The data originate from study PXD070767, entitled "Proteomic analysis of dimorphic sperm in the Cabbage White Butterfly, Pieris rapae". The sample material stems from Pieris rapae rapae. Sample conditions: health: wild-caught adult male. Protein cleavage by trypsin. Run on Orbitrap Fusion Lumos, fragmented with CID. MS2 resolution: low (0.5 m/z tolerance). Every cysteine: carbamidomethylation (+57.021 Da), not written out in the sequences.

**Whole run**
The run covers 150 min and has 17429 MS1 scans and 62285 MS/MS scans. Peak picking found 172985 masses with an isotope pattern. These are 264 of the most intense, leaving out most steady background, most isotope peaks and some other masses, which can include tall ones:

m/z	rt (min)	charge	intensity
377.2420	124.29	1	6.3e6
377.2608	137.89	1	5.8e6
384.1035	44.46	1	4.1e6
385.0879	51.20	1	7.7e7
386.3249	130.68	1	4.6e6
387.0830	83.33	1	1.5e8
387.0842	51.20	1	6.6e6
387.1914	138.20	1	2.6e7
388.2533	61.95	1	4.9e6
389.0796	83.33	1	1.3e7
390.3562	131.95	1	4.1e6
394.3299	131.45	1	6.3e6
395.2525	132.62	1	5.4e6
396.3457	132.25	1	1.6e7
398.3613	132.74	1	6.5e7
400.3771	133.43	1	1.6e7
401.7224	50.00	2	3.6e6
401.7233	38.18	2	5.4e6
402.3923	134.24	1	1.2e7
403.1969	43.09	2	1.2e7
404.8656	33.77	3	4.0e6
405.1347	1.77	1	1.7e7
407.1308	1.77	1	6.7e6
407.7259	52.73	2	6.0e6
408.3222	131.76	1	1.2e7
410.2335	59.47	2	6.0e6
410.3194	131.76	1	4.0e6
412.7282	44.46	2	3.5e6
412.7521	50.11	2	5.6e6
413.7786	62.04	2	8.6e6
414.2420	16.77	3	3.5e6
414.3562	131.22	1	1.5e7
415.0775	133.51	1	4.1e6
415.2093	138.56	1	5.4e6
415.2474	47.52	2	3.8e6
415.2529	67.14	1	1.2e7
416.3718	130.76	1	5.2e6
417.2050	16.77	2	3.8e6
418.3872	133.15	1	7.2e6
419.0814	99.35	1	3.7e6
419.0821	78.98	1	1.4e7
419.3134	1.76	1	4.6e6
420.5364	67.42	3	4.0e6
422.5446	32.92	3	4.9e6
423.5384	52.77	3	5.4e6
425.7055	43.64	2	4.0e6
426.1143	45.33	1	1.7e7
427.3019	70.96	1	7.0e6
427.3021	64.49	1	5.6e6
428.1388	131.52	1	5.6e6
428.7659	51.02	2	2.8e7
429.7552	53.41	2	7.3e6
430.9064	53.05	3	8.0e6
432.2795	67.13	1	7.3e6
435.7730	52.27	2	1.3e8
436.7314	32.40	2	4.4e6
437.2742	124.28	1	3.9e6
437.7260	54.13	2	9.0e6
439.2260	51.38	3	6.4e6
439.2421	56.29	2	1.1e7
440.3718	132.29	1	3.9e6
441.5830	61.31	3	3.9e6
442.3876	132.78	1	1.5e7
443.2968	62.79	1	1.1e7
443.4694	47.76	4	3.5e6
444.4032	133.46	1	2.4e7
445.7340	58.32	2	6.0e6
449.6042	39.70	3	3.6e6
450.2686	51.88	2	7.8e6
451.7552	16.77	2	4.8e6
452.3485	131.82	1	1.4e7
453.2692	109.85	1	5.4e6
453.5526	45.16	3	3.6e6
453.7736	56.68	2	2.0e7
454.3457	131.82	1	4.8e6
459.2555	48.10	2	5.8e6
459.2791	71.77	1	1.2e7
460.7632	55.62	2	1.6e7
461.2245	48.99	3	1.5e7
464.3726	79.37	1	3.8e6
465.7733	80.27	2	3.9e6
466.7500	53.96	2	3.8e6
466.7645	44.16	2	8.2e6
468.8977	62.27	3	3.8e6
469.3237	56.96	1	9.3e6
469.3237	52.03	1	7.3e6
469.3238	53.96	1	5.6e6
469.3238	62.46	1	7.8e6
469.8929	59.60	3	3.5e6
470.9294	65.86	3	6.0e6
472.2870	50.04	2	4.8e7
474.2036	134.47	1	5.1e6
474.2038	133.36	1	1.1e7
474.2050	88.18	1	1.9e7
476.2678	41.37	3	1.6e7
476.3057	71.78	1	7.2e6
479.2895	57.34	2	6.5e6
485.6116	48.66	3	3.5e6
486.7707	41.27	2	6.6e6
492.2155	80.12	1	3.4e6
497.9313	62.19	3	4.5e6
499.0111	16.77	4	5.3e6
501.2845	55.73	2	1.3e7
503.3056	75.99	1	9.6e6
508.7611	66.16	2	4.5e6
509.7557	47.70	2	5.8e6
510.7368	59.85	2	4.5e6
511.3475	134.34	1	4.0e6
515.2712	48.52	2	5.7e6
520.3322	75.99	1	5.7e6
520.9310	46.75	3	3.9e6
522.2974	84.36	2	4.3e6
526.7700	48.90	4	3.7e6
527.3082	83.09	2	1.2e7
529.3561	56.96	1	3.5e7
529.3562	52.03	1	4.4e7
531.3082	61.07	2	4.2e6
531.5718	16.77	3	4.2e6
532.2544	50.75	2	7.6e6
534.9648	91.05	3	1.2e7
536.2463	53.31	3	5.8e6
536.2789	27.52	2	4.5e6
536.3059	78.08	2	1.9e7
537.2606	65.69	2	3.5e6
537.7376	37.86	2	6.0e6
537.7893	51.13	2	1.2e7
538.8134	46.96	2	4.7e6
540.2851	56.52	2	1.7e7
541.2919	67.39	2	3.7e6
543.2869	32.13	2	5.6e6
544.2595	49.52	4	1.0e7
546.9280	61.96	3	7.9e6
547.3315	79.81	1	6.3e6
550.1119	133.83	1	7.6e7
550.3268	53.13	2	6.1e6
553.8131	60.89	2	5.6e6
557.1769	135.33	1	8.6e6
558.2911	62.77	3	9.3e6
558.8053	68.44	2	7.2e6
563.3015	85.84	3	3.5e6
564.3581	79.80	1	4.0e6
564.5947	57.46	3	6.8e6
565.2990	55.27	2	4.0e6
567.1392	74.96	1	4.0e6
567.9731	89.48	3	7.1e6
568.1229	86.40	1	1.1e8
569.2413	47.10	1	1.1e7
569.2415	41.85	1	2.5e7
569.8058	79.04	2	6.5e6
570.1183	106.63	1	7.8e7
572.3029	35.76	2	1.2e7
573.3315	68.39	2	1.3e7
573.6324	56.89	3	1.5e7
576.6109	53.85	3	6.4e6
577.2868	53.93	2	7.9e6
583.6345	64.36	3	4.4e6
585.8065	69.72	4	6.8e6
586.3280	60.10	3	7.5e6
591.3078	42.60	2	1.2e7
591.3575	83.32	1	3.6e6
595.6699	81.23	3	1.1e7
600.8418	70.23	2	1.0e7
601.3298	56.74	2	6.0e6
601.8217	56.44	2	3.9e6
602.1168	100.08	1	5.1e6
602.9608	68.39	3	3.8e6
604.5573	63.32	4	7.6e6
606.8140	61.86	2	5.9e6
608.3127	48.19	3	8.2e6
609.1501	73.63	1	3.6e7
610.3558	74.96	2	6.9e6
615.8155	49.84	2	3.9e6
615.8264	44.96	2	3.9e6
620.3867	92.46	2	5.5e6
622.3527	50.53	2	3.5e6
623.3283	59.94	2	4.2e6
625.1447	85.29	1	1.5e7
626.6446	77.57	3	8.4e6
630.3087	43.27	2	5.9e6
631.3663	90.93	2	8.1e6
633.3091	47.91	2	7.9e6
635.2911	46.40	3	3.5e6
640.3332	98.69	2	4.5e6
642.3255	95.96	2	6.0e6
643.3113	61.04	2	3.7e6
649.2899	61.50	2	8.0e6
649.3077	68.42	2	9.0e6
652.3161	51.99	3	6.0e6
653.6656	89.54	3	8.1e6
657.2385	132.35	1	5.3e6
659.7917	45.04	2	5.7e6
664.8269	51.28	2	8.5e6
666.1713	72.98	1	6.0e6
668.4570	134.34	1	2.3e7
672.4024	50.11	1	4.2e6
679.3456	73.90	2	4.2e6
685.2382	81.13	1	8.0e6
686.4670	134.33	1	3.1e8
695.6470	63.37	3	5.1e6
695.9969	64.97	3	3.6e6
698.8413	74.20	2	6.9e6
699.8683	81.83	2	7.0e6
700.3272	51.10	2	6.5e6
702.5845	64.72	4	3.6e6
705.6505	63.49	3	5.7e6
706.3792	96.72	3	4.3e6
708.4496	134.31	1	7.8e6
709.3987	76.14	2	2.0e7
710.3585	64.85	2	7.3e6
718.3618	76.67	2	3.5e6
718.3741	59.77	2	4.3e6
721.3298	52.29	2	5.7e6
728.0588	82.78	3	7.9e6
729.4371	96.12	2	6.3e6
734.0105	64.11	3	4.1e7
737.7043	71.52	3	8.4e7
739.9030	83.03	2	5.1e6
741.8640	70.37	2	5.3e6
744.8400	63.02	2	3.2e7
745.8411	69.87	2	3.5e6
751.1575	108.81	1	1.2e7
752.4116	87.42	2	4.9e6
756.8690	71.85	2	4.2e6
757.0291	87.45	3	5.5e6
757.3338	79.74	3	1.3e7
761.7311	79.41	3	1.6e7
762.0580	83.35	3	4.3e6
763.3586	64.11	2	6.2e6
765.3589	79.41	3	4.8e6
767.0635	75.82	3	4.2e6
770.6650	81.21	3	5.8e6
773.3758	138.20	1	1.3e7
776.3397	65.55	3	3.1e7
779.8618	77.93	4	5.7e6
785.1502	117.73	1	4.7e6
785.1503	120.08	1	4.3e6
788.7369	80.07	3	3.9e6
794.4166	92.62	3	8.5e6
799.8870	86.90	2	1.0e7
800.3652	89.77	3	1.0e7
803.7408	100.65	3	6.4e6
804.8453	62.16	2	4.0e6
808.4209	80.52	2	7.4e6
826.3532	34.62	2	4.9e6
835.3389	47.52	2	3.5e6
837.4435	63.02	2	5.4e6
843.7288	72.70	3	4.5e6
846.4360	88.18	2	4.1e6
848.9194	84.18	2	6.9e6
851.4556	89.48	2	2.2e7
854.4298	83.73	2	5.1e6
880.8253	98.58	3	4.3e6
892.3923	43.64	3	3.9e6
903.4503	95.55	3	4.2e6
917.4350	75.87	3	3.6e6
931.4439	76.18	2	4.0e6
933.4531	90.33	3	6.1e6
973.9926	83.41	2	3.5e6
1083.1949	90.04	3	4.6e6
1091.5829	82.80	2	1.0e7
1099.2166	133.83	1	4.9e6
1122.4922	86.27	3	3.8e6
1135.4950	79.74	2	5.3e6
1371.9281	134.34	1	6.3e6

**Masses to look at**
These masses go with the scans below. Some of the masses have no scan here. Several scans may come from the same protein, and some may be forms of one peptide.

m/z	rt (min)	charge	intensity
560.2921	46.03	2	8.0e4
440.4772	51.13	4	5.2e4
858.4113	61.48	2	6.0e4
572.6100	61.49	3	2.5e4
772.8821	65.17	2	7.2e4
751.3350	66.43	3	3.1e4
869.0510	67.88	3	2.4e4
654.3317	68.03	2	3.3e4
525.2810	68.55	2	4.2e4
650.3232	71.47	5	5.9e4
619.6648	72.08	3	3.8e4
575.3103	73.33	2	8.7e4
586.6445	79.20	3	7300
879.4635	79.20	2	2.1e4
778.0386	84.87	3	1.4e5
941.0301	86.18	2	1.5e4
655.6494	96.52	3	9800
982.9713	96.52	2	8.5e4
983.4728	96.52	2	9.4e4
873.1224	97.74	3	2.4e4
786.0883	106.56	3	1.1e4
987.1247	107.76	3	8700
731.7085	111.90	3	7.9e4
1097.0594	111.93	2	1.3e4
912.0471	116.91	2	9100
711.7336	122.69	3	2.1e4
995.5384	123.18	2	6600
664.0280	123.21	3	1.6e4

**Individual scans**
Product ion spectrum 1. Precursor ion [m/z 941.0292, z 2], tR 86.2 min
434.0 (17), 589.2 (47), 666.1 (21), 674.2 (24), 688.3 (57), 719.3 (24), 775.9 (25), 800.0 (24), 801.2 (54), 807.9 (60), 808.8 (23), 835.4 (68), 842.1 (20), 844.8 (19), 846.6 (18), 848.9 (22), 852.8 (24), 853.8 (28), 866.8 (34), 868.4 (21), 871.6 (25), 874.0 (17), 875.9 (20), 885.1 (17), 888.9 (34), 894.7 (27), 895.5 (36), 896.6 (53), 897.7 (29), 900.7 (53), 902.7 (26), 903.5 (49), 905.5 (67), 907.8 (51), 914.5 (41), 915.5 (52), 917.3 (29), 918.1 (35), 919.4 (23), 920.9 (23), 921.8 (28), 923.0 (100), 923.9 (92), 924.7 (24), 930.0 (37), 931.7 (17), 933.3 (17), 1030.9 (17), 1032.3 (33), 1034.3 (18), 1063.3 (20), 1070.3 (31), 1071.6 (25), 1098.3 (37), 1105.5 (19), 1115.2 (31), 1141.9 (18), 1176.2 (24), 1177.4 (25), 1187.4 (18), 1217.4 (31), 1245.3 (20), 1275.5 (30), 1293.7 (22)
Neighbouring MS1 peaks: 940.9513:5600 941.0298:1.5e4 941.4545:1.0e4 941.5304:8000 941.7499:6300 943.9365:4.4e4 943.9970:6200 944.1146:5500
Peak labels: 589.2 y7; 688.3 y8; 801.2 y9; 914.5 y10
Best candidate: VLLQDNGNLLLVGVGGSGR (prob. 90%)

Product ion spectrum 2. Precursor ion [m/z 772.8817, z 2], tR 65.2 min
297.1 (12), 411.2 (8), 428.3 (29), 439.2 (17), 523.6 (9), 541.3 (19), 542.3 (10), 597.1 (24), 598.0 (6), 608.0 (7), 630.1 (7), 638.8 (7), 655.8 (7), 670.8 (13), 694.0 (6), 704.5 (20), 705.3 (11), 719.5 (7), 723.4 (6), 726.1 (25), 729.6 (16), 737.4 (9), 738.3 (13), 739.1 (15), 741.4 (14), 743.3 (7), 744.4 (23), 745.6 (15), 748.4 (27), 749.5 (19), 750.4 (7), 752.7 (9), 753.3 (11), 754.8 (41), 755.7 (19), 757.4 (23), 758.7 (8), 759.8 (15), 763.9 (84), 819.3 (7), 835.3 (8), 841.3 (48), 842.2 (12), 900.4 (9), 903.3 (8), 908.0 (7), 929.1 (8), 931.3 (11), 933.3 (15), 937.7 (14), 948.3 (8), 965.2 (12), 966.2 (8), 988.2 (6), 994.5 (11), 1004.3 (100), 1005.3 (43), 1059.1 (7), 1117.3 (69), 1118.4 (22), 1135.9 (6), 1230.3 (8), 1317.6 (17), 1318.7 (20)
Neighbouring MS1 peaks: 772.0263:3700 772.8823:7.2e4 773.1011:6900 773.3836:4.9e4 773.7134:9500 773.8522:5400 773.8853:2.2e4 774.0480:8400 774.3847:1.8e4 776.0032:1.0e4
Peak labels: 439.2 y3; 597.1 y5; 726.1 y6; 841.3 y7; 1004.3 y8; 1117.3 y9; 1230.3 y10; 1317.6 y11; 428.3 b4; 541.3 b5; 704.5 b6; 819.3 b7; 948.3 b8; 297.1 b3-18; 411.2 b4-17; 931.3 b8-17; 988.2 b9-17; 763.9 precursor-18(2+); 598.0 y5 iso1; 842.2 y7 iso1; 1005.3 y8 iso1; 1118.4 y9 iso1
Best candidate: INSLLYDQ[Deamidated]GTTYR (prob. 99%)

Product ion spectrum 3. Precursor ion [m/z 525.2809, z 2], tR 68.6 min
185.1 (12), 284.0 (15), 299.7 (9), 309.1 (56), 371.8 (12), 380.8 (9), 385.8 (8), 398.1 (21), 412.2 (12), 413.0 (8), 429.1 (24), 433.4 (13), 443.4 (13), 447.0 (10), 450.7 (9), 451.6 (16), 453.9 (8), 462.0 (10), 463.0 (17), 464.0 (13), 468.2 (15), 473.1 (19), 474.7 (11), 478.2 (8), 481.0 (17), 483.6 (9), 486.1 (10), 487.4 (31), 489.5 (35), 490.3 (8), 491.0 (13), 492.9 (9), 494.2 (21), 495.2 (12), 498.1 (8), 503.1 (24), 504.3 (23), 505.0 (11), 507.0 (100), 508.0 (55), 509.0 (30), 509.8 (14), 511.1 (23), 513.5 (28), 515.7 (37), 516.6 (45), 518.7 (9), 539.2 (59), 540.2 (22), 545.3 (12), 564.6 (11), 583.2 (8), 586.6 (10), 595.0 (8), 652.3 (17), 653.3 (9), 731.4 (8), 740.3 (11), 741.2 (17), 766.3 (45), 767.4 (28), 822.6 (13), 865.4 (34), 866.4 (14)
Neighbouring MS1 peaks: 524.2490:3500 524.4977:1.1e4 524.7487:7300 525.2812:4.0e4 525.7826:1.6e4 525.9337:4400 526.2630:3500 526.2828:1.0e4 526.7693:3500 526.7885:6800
Peak labels: 539.2 y4; 652.3 y5; 766.3 y6; 865.4 y7; 433.4 y7(2+); 185.1 b2; 284.0 b3; 398.1 b4; 494.2 b5-17; 516.6 precursor-18(2+); 540.2 y4 iso1; 767.4 y6 iso1; 866.4 y7 iso1
Best candidate: IAVNICFGR (prob. 98%)

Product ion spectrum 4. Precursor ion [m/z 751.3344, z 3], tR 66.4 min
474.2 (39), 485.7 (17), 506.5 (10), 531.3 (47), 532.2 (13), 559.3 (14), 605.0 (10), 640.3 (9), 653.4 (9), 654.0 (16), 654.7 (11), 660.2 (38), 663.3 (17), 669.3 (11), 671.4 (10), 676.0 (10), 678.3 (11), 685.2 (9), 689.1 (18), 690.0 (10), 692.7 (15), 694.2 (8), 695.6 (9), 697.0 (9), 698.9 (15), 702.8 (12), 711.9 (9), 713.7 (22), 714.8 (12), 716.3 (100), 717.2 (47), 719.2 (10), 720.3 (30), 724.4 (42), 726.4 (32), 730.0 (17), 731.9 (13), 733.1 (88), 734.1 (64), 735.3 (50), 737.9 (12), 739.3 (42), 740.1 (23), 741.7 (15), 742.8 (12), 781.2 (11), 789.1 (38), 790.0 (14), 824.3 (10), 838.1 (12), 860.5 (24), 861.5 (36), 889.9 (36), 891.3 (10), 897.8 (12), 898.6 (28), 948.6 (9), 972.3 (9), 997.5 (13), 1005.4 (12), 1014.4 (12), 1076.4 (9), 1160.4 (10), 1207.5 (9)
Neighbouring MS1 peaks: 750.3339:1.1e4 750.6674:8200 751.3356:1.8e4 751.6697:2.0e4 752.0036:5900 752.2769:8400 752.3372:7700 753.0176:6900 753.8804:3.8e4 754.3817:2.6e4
Peak labels: 474.2 y4; 531.3 y5; 660.2 y6; 789.1 y7; 860.5 y8; 1076.4 y10; 669.3 b5; 653.4 b10(2+); 697.0 b11(2+); 861.5 b14(2+); 889.9 b15(2+); 532.2 y5 iso1; 790.0 y7 iso1
Best candidate: EKQPWCEFAESAEEGPTTR (prob. 99%)

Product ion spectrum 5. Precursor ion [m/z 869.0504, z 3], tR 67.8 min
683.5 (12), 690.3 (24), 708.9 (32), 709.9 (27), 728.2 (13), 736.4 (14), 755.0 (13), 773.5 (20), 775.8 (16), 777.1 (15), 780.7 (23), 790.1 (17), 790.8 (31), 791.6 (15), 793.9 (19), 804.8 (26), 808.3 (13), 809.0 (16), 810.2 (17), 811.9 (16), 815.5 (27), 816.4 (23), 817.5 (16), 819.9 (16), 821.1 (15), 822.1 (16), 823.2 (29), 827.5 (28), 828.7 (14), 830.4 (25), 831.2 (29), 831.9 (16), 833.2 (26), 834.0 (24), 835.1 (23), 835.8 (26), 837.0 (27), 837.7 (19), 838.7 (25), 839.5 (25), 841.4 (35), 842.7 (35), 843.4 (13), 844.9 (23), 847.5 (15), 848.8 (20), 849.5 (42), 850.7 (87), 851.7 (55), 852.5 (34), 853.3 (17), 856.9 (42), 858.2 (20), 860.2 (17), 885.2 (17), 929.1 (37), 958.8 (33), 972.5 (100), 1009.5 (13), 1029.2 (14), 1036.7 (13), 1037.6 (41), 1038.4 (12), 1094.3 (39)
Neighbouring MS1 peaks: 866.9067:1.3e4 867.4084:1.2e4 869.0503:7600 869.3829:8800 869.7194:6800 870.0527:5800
Peak labels: 690.3 y6; 827.5 y7; 708.9 y13(2+); 790.8 y14(2+); 929.1 y16(2+); 972.5 y17(2+); 1094.3 y19(2+); 958.8 b17(2+)
Best candidate: VGDFNESNYYMEGNTGHPVFATR (prob. 90%)

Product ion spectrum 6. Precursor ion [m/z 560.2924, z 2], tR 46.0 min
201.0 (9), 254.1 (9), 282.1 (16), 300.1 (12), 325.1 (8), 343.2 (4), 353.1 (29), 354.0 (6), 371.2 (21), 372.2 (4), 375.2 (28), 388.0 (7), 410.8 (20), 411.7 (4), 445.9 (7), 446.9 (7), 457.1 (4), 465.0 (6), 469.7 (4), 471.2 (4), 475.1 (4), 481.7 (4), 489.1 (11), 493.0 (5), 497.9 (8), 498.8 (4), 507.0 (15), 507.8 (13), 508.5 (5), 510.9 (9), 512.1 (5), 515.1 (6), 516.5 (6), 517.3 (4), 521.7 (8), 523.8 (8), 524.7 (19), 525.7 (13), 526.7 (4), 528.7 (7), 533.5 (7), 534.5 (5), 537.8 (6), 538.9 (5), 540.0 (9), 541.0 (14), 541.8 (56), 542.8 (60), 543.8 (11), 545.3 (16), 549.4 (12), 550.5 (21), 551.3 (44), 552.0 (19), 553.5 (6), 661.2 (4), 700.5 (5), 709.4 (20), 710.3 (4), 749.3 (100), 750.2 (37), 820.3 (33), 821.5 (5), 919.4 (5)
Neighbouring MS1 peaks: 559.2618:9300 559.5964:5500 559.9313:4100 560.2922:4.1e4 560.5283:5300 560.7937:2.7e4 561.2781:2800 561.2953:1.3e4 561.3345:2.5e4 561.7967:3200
Peak labels: 489.1 y4; 749.3 y6; 375.2 y6(2+); 820.3 y7; 410.8 y7(2+); 919.4 y8; 201.0 b2; 300.1 b3; 371.2 b4; 471.2 y4-18; 282.1 b3-18; 353.1 b4-18; 343.2 a4; 551.3 precursor-18(2+); 354.0 b4-18 iso1; 372.2 b4 iso1; 750.2 y6 iso1; 821.5 y7 iso1
Best candidate: EAVAPYTNVR (prob. 98%)

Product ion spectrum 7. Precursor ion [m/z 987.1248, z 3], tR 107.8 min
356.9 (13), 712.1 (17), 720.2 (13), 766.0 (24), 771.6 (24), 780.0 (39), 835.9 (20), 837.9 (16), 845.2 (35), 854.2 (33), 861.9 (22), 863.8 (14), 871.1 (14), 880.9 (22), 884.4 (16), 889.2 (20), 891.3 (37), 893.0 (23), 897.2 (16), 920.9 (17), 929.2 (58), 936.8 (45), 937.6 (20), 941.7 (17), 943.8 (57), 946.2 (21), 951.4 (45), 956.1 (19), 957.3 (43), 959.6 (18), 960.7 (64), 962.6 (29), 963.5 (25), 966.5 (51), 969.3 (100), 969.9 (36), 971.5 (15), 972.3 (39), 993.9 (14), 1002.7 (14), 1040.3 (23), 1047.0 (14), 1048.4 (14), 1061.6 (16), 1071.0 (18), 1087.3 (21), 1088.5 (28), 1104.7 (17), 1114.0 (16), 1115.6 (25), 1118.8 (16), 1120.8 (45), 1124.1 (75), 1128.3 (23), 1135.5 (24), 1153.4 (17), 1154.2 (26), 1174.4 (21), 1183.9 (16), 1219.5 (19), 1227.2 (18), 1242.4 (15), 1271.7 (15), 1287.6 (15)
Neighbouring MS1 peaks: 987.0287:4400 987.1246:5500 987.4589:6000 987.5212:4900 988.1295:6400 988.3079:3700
Peak labels: 1287.6 y13; 1088.5 b9; 780.0 b13(2+); 893.0 b15(2+); 1154.2 b21-18(2+); 1219.5 b22-18(2+)
Best candidate: SYNDSNCCSPLIFILSPGSDPMSGLVK with an M+1 precursor (prob. 60%); else anything else (prob. 40%)

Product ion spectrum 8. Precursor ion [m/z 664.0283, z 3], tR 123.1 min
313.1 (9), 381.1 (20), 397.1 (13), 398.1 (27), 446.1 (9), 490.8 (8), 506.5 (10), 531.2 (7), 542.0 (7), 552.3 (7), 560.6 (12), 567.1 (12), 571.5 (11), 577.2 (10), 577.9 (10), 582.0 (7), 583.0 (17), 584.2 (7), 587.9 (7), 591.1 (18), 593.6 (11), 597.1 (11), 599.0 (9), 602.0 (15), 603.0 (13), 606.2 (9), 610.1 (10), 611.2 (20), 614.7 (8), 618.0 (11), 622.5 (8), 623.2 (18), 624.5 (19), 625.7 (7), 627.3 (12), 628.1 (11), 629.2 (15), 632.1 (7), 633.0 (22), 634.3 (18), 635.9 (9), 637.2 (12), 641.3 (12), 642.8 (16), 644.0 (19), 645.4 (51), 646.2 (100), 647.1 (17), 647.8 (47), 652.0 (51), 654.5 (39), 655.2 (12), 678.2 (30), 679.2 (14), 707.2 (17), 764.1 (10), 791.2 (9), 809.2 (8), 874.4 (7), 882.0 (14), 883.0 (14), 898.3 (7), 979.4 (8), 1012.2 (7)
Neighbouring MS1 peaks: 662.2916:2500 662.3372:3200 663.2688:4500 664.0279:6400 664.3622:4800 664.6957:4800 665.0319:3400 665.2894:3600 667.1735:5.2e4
Peak labels: 446.1 y4; 577.2 y5; 678.2 y6; 979.4 y9; 898.3 b8; 506.5 b9(2+); 874.4 y8-18; 647.8 b12-18(2+); 313.1 a3; 679.2 y6 iso1
Best candidate: LINEITDVLSTLTMALDK (prob. 90%)

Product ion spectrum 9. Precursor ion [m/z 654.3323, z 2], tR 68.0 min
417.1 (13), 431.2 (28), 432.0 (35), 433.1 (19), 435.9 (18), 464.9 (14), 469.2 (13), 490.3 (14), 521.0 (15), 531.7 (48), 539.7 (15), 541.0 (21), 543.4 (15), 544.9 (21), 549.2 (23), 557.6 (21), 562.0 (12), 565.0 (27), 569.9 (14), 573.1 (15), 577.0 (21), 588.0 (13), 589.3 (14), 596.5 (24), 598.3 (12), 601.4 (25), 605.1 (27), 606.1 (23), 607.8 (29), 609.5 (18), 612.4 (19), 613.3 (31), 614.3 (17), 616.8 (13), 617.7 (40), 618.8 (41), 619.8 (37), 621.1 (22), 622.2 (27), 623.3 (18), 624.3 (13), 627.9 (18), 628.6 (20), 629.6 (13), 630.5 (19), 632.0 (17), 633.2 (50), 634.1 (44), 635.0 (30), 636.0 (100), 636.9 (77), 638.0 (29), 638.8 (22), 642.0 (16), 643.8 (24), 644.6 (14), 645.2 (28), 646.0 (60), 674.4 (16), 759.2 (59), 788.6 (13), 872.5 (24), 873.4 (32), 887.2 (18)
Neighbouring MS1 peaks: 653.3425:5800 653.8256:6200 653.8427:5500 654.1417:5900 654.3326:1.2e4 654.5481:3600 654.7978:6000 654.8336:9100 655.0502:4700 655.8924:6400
Peak labels: 759.2 y6; 872.5 y7; 435.9 b4; 549.2 b5
Best candidate: YSNALLDDIQR (prob. 98%)

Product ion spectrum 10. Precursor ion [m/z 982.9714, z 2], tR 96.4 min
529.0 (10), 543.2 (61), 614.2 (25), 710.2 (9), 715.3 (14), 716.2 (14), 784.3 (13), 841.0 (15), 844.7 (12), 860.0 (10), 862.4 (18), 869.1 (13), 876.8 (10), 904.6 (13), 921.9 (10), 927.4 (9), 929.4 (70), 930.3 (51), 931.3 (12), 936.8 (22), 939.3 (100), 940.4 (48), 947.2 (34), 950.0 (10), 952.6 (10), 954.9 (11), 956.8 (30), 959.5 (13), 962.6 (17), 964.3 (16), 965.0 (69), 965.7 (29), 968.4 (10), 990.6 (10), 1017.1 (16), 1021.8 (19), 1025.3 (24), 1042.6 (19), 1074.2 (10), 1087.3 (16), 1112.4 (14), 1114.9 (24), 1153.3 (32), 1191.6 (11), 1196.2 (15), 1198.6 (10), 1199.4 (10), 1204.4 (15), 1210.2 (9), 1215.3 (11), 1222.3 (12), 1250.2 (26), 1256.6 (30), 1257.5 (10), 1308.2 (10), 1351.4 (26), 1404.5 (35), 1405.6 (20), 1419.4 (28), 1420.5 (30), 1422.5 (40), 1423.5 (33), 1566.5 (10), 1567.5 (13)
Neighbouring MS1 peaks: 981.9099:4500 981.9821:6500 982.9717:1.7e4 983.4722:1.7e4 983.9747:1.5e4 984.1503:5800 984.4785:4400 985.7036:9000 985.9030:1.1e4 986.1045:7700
Peak labels: 543.2 y5; 614.2 y6; 715.3 y7; 862.4 y8; 1025.3 y9; 1112.4 y10; 1199.4 y11; 1256.6 y12; 1419.4 y13; 710.2 y13(2+); 1566.5 y14; 1250.2 b11; 1351.4 b12; 1422.5 b13; 1404.5 b13-18; 1257.5 y12 iso1; 1405.6 b13-18 iso1; 1420.5 y13 iso1; 1423.5 b13 iso1
Best candidate: DIGLFYGSSYFTAPDGVR (prob. 99%)

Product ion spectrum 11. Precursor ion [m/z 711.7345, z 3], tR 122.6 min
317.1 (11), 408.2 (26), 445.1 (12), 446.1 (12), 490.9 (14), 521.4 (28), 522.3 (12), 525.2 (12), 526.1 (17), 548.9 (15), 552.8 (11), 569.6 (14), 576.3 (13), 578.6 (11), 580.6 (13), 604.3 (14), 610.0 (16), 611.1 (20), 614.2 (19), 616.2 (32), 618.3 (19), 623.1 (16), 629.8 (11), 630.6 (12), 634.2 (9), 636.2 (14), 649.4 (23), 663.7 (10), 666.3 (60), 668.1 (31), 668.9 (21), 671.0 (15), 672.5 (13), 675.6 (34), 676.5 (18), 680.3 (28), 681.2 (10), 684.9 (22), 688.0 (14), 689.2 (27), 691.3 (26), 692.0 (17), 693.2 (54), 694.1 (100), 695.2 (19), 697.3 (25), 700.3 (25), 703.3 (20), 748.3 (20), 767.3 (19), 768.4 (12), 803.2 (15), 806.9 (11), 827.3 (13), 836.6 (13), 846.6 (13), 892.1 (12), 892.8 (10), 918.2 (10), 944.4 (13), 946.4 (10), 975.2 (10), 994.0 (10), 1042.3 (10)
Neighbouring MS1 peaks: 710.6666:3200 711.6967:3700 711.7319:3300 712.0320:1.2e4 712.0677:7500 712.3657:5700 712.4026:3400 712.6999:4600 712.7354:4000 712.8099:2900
Peak labels: 408.2 y4; 521.4 y5; 634.2 y6; 748.3 y7; 552.8 y11(2+); 666.3 y13(2+); 975.2 y18(2+); 576.3 b5; 689.2 b6; 693.2 b13(2+); 806.9 b15(2+); 892.1 b17(2+); 994.0 b19(2+); 616.2 y6-18; 445.1 b4-18; 522.3 y5 iso1
Best candidate: ALDYLLINLGEGLNILGFGK (prob. 99%)

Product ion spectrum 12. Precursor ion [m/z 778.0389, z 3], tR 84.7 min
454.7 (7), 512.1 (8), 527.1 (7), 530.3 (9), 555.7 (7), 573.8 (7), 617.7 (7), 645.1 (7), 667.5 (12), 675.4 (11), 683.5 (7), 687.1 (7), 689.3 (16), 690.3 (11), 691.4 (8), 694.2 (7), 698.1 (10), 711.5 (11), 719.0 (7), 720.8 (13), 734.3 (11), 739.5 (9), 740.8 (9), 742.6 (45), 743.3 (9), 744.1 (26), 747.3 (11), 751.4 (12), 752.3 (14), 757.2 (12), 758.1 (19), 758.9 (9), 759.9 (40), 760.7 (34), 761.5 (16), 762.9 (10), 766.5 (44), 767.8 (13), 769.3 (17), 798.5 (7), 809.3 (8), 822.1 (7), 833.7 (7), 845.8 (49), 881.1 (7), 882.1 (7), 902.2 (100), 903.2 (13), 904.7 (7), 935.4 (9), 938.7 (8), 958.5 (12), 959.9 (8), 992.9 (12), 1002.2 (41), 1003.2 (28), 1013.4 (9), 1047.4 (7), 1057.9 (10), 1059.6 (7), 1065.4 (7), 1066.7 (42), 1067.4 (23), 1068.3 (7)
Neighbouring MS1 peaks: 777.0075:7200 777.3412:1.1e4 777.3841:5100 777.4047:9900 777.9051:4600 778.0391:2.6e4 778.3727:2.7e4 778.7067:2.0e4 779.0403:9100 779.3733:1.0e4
Peak labels: 694.2 y5; 1059.6 y8; 573.8 y9(2+); 845.8 y14(2+); 902.2 y15(2+); 1002.2 y17(2+); 1066.7 y18(2+); 711.5 y18(3+); 530.3 b5; 958.5 y16(2+) or a9
Best candidate: SLESIIDNNLSSHDLEEFNR (prob. 99%)

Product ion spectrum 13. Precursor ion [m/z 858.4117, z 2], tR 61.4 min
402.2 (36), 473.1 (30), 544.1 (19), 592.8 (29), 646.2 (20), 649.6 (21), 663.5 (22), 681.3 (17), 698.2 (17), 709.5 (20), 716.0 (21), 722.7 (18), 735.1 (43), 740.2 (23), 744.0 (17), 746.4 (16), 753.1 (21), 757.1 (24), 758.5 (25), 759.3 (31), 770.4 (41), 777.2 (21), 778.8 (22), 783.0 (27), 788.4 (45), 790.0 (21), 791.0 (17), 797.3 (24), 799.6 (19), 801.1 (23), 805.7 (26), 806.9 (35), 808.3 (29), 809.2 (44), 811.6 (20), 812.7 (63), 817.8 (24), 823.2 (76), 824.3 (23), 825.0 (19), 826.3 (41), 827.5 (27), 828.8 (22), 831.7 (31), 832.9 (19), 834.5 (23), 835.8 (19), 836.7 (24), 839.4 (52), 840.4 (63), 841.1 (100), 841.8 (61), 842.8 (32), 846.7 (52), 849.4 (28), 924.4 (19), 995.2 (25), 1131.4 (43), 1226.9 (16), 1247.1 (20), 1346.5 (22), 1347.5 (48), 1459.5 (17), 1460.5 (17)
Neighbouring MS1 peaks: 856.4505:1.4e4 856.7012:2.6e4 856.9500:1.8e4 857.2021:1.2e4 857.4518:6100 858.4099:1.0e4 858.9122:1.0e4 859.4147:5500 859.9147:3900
Peak labels: 402.2 y3; 473.1 y4; 544.1 y5; 808.3 y7; 1131.4 y9; 1346.5 y11; 1459.5 y12; 849.4 precursor-18(2+); 1460.5 y12 iso1
Best candidate: NAAITNCYYTAAINR (prob. 90%)

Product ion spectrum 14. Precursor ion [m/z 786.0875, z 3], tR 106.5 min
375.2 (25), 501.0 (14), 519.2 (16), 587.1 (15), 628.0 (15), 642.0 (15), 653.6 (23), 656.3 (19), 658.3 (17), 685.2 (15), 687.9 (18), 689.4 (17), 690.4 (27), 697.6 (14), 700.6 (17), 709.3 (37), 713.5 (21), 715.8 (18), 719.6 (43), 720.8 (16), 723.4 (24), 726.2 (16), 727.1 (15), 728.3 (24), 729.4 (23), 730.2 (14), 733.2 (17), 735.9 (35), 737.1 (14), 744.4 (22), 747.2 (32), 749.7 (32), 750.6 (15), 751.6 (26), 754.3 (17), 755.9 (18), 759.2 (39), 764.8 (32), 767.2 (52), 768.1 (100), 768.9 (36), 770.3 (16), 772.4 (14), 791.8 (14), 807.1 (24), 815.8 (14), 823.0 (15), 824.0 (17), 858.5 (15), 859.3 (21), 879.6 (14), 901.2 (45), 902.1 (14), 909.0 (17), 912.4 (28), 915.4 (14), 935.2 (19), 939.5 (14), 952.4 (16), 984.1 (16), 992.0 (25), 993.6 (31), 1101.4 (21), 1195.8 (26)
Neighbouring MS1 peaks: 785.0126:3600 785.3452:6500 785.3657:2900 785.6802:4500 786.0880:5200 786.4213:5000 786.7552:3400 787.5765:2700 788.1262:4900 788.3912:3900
Peak labels: 375.2 y3; 658.3 y6; 772.4 y7; 901.2 y8; 1101.4 y10; 767.2 y14(2+); 815.8 y15(2+); 726.2 b7; 728.3 b14(2+); 754.3 y7-18; 902.1 y8 iso1
Best candidate: AWNIAGLPVDAFSIENGIIVEK (prob. 90%)

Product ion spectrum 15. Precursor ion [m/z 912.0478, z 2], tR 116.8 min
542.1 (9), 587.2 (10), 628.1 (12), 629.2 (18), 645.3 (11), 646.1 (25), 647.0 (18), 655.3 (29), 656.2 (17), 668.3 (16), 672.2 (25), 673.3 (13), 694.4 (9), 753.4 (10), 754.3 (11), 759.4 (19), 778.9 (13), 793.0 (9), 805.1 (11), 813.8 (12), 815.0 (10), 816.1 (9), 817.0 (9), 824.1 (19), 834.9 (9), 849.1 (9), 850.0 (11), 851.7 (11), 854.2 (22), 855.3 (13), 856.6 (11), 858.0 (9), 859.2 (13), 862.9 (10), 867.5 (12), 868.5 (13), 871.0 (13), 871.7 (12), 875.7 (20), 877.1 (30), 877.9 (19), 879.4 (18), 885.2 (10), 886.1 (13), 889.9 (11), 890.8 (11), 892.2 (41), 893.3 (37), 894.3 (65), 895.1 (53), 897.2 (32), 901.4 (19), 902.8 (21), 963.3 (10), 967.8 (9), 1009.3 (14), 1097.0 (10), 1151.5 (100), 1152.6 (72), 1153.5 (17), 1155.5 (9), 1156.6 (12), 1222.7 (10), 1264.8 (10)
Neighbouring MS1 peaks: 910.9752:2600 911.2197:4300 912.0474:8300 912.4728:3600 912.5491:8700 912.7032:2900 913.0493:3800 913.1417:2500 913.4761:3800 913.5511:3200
Peak labels: 668.3 y6; 854.2 y7; 1151.5 y10; 672.2 b6; 1155.5 b10; 542.1 b5-17; 655.3 b6-17; 902.8 precursor-18(2+); 673.3 b6 iso1; 855.3 y7 iso1; 1152.6 y10 iso1
Best candidate: LNIAFIPSLWPALIVR (prob. 45%); else LNIAFLPSLWPALIVR (prob. 45%)
The sequence fits with Ile and with Leu.

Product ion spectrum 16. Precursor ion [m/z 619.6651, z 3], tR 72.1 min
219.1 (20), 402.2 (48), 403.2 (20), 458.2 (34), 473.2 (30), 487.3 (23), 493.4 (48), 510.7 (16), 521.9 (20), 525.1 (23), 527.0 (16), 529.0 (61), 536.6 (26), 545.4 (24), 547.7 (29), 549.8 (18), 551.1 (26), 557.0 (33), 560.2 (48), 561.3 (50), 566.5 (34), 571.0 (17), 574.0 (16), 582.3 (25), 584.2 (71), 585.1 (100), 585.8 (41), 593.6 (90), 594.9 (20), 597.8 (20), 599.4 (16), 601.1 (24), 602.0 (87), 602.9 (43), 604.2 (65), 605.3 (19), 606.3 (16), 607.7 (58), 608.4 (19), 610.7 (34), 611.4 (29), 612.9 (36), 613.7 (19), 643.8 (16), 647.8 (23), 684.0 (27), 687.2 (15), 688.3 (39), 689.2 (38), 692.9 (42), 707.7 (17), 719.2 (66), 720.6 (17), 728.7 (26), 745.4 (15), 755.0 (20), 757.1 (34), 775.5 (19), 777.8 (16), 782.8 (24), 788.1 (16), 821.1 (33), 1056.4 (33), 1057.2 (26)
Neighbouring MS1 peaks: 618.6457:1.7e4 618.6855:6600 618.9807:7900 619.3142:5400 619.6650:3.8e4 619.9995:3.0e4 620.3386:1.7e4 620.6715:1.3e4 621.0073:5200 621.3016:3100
Peak labels: 1056.4 y9; 529.0 y9(2+); 585.1 y10(2+); 692.9 y12(2+); 473.2 b5; 601.1 b6; 688.3 b7; 755.0 b14-18(2+); 493.4 y8(2+) or b10(2+); 1057.2 y9 iso1
Best candidate: GAQDTKSLAIQHFEAIK (prob. 45%); else anything else (prob. 55%)

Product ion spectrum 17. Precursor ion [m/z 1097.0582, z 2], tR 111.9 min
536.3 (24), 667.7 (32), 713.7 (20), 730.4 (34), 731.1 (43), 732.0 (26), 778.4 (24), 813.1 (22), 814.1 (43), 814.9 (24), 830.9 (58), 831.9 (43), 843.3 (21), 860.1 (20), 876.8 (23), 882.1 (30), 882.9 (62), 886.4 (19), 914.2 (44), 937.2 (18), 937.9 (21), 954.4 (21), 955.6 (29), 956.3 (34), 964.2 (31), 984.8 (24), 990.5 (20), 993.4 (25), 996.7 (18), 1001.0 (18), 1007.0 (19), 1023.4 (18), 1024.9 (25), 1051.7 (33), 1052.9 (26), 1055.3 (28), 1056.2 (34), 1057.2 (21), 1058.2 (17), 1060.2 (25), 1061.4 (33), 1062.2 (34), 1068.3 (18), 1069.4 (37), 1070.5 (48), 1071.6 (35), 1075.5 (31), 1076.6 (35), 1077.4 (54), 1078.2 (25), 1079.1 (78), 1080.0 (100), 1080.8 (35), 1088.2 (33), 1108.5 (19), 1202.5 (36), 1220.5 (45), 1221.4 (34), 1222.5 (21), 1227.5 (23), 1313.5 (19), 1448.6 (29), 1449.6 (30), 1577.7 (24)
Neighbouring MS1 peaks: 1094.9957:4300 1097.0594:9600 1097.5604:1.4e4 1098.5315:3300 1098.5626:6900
Peak labels: 536.3 y4; 778.4 y6; 993.4 y8; 1220.5 y10; 667.7 y11(2+); 1448.6 y12; 843.3 b7-17; 955.6 b8-18; 1088.2 precursor-18(2+); 1221.4 y10 iso1; 1449.6 y12 iso1
Best candidate: QNNFLQDILNSQLEFIEK (prob. 90%)

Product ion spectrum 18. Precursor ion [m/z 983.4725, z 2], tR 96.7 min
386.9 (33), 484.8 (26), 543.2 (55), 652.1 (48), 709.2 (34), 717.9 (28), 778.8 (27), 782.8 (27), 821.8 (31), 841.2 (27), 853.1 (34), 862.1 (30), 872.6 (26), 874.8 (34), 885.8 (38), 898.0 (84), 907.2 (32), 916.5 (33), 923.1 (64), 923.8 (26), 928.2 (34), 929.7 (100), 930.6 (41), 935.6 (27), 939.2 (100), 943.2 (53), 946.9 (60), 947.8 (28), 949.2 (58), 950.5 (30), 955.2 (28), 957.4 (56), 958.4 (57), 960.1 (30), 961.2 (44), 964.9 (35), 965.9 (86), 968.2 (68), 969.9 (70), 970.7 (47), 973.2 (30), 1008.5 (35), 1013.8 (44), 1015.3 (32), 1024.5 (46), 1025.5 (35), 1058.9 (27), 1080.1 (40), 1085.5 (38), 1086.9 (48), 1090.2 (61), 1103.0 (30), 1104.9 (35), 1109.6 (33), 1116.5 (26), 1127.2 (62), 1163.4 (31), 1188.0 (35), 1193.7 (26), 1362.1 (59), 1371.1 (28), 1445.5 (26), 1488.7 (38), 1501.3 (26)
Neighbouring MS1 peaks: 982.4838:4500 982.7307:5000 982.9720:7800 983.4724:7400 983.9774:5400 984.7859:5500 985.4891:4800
Peak labels: 543.2 y5; 1025.5 y9; 709.2 b6
Best candidate: DIGLFYGSSYFTAPDGVR with an M+1 precursor (prob. 55%); else SEVMSEDENSPSKRITR with an M+1 precursor (prob. 10%); else anything else (prob. 35%)
The evidence is split between these peptides.

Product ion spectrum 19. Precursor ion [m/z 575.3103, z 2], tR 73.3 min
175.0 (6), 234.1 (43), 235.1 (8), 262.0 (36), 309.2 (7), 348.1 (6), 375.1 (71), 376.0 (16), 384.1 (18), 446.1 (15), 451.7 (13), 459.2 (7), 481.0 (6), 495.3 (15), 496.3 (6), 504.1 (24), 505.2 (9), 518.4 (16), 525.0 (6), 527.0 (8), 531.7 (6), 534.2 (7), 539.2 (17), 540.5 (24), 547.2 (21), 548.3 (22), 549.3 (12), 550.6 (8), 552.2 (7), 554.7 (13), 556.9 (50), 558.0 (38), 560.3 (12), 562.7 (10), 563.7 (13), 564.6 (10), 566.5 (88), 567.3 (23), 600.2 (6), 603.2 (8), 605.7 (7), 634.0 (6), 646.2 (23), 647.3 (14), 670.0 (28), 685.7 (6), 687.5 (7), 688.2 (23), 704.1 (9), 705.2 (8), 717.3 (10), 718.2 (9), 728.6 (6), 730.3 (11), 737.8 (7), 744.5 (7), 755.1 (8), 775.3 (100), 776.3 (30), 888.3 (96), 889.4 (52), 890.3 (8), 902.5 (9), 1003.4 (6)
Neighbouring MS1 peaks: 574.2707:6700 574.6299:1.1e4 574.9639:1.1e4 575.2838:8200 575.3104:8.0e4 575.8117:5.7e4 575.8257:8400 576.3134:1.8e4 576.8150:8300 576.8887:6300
Peak labels: 446.1 y4; 547.2 y5; 646.2 y6; 775.3 y7; 888.3 y8; 518.4 y9(2+); 262.0 b2; 375.1 b3; 504.1 b4; 603.2 b5; 704.1 b6; 890.3 b8; 1003.4 b9; 234.1 a2; 566.5 precursor-18(2+); 376.0 b3 iso1; 505.2 b4 iso1; 776.3 y7 iso1; 889.4 y8 iso1
Best candidate: NFIEVTDALK (prob. 99%)

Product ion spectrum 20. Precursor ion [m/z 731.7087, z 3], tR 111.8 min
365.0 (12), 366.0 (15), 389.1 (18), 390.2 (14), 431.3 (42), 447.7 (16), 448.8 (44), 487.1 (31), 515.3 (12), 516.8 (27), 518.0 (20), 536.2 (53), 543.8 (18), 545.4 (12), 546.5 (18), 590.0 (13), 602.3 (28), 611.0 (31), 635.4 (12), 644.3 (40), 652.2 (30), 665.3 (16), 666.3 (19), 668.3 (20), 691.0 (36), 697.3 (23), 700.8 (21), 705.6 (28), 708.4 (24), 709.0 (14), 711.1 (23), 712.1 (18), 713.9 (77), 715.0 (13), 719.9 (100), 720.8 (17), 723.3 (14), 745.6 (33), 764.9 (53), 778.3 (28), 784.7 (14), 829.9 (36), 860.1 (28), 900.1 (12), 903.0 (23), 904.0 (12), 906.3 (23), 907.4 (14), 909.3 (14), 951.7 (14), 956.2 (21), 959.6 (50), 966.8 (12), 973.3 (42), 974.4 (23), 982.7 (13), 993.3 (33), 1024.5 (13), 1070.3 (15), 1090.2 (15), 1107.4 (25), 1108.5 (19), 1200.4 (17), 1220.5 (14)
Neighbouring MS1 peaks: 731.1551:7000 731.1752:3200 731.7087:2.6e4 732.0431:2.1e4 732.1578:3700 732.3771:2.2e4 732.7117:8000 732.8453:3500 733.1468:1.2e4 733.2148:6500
The same neutral mass as scan 17, at another charge and at about the same time. The peaks in common include that scan's y4, y6, y8 and y10.
Peak labels: 389.1 y3; 536.2 y4; 665.3 y5; 778.3 y6; 906.3 y7; 993.3 y8; 1107.4 y9; 1220.5 y10; 611.0 y10(2+); 860.1 b7; 973.3 b8; 543.8 b9(2+); 1200.4 b10; 644.3 b11(2+); 708.4 b12(2+); 764.9 b13(2+); 829.9 b14(2+); 903.0 b15(2+); 959.6 b16(2+); 487.1 b4-17 or b8(2+); 907.4 y7 iso1; 974.4 b8 iso1; 1108.5 y9 iso1
Best candidate: QNNFLQDILNSQLEFIEK (prob. 99%)

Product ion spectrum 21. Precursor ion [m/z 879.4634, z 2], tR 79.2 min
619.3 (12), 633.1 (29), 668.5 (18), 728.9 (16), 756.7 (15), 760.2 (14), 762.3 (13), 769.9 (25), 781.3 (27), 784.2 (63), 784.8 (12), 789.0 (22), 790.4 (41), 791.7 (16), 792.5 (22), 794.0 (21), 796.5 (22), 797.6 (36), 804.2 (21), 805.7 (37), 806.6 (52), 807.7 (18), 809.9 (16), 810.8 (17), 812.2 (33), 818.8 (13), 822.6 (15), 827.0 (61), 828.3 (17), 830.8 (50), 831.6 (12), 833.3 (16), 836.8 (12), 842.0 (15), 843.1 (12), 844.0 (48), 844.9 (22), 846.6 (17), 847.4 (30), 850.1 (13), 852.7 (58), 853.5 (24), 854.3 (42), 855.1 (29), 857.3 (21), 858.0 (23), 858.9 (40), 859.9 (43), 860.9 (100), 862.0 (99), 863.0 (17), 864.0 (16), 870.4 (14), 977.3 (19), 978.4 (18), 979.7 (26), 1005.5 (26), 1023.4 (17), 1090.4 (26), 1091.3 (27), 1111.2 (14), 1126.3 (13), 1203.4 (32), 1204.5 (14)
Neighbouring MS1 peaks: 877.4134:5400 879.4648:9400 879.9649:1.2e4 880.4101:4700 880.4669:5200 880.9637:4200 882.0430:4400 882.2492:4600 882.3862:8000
Peak labels: 633.1 y5; 762.3 y6; 977.3 y8; 1090.4 y9; 1203.4 y10; 781.3 b7; 870.4 precursor-18(2+); 1204.5 y10 iso1
Best candidate: VNDLIILTNENACLR (prob. 90%)

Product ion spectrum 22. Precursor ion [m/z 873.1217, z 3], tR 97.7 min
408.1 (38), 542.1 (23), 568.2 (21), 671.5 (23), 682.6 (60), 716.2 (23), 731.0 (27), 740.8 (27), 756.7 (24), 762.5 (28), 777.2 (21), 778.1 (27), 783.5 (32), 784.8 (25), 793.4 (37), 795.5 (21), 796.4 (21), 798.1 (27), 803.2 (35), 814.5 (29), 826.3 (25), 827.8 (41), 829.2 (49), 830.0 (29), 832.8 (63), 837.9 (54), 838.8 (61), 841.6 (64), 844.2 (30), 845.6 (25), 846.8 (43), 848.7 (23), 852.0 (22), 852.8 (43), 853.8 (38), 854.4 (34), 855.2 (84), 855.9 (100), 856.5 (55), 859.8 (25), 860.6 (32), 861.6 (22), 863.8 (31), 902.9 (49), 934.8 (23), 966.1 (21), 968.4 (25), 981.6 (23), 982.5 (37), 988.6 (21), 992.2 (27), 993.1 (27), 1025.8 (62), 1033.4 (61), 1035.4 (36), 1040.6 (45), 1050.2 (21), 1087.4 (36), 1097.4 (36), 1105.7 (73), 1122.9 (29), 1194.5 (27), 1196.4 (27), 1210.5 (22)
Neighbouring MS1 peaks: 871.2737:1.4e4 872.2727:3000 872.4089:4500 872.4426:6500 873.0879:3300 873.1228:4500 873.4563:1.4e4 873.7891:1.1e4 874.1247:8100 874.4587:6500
Peak labels: 408.1 y4; 762.5 y7; 902.9 y17(2+); 1025.8 y20(2+); 1196.4 y23(2+); 568.2 b5; 1210.5 b12; 1105.7 b21(2+); 795.5 b8-18; 783.5 b15-18(2+)
Best candidate: ILEVLSSAGNILEDESANQILSSSK (prob. 85%); else anything else (prob. 15%)

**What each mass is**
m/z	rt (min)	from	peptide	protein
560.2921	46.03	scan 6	EAVAPYTNVR	Uncharacterized protein (A0A9P0WV24)
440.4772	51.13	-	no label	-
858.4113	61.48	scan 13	NAAITNCYYTAAINR	Beta-ureidopropionase (A0A9P0X736)
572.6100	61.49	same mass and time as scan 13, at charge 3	NAAITNCYYTAAINR	Beta-ureidopropionase (A0A9P0X736)
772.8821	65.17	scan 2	INSLLYDQ[Deamidated]GTTYR	Uncharacterized protein (A0A9P0WV24)
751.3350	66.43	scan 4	EKQPWCEFAESAEEGPTTR	Beta-ureidopropionase (A0A9P0X736)
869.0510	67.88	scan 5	VGDFNESNYYMEGNTGHPVFATR	Beta-ureidopropionase (A0A9P0X736)
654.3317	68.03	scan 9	YSNALLDDIQR	AAA+ ATPase domain-containing protein (A0A9P0T1X3)
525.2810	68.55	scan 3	IAVNICFGR	Beta-ureidopropionase (A0A9P0X736)
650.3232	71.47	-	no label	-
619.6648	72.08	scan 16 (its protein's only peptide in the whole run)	GAQDTKSLAIQHFEAIK (only a guess)	N-acyl-aliphatic-L-amino acid amidohydrolase (A0A9P0WVU9), if the peptide is right (rests on one peptide)
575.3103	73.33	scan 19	NFIEVTDALK	Uncharacterized protein (A0A821VER1)
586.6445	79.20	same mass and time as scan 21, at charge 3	VNDLIILTNENACLR	AAA+ ATPase domain-containing protein (A0A9P0T1X3)
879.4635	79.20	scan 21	VNDLIILTNENACLR	AAA+ ATPase domain-containing protein (A0A9P0T1X3)
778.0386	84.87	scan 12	SLESIIDNNLSSHDLEEFNR	Beta-ureidopropionase (A0A9P0X736)
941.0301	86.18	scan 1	VLLQDNGNLLLVGVGGSGR	AAA+ ATPase domain-containing protein (A0A9P0T1X3)
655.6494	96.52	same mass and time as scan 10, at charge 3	DIGLFYGSSYFTAPDGVR	Beta-ureidopropionase (A0A9P0X736)
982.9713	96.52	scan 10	DIGLFYGSSYFTAPDGVR	Beta-ureidopropionase (A0A9P0X736)
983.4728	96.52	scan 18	DIGLFYGSSYFTAPDGVR with an M+1 precursor (uncertain)	Beta-ureidopropionase (A0A9P0X736), if the peptide is right
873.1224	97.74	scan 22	ILEVLSSAGNILEDESANQILSSSK	AAA+ ATPase domain-containing protein (A0A9P0T1X3)
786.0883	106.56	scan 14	AWNIAGLPVDAFSIENGIIVEK	AAA+ ATPase domain-containing protein (A0A9P0T1X3)
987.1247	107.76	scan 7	SYNDSNCCSPLIFILSPGSDPMSGLVK with an M+1 precursor (uncertain)	AAA+ ATPase domain-containing protein (A0A9P0T1X3), if the peptide is right
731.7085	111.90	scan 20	QNNFLQDILNSQLEFIEK	Uncharacterized protein (A0A821VER1)
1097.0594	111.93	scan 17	QNNFLQDILNSQLEFIEK	Uncharacterized protein (A0A821VER1)
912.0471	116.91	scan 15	LNIAFIPSLWPALIVR (I or L uncertain)	AAA+ ATPase domain-containing protein (A0A9P0T1X3)
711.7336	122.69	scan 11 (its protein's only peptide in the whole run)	ALDYLLINLGEGLNILGFGK	Peptidase S1 domain-containing protein (A0A821RA30) (rests on one peptide)
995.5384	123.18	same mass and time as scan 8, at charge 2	LINEITDVLSTLTMALDK	Uncharacterized protein (A0A821VER1)
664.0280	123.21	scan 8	LINEITDVLSTLTMALDK	Uncharacterized protein (A0A821VER1)

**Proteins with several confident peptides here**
- Scans 1, 9, 14, 15, 21 and 22: 6 peptides of AAA+ ATPase domain-containing protein (PIBRA_LOCUS2513, A0A9P0T1X3, Pieris brassicae). These scans cover residues 334-349, 1163-1173, 2044-2058, 2426-2444, 3056-3077 and 3245-3269 of its 4120 residues. Scan 7 may belong here too.
- Scans 2 and 6: 2 peptides of Uncharacterized protein (PIBRA_LOCUS411, A0A9P0WV24, Pieris brassicae). These scans cover residues 8-20 and 140-149 of its 230 residues.
- Scans 3, 4, 5, 10, 12 and 13: 6 peptides of Beta-ureidopropionase (PIBRA_LOCUS4088, A0A9P0X736, Pieris brassicae). These scans cover residues 7-26, 131-149, 202-224, 228-236, 276-290 and 311-328 of its 394 residues. Scan 18 may belong here too.
- Scans 8, 17, 19 and 20: 3 peptides of Uncharacterized protein (PMACD_LOCUS11774, A0A821VER1, Pieris macdunnoughi). These scans cover residues 505-522, 541-558 and 662-671 of its 937 residues.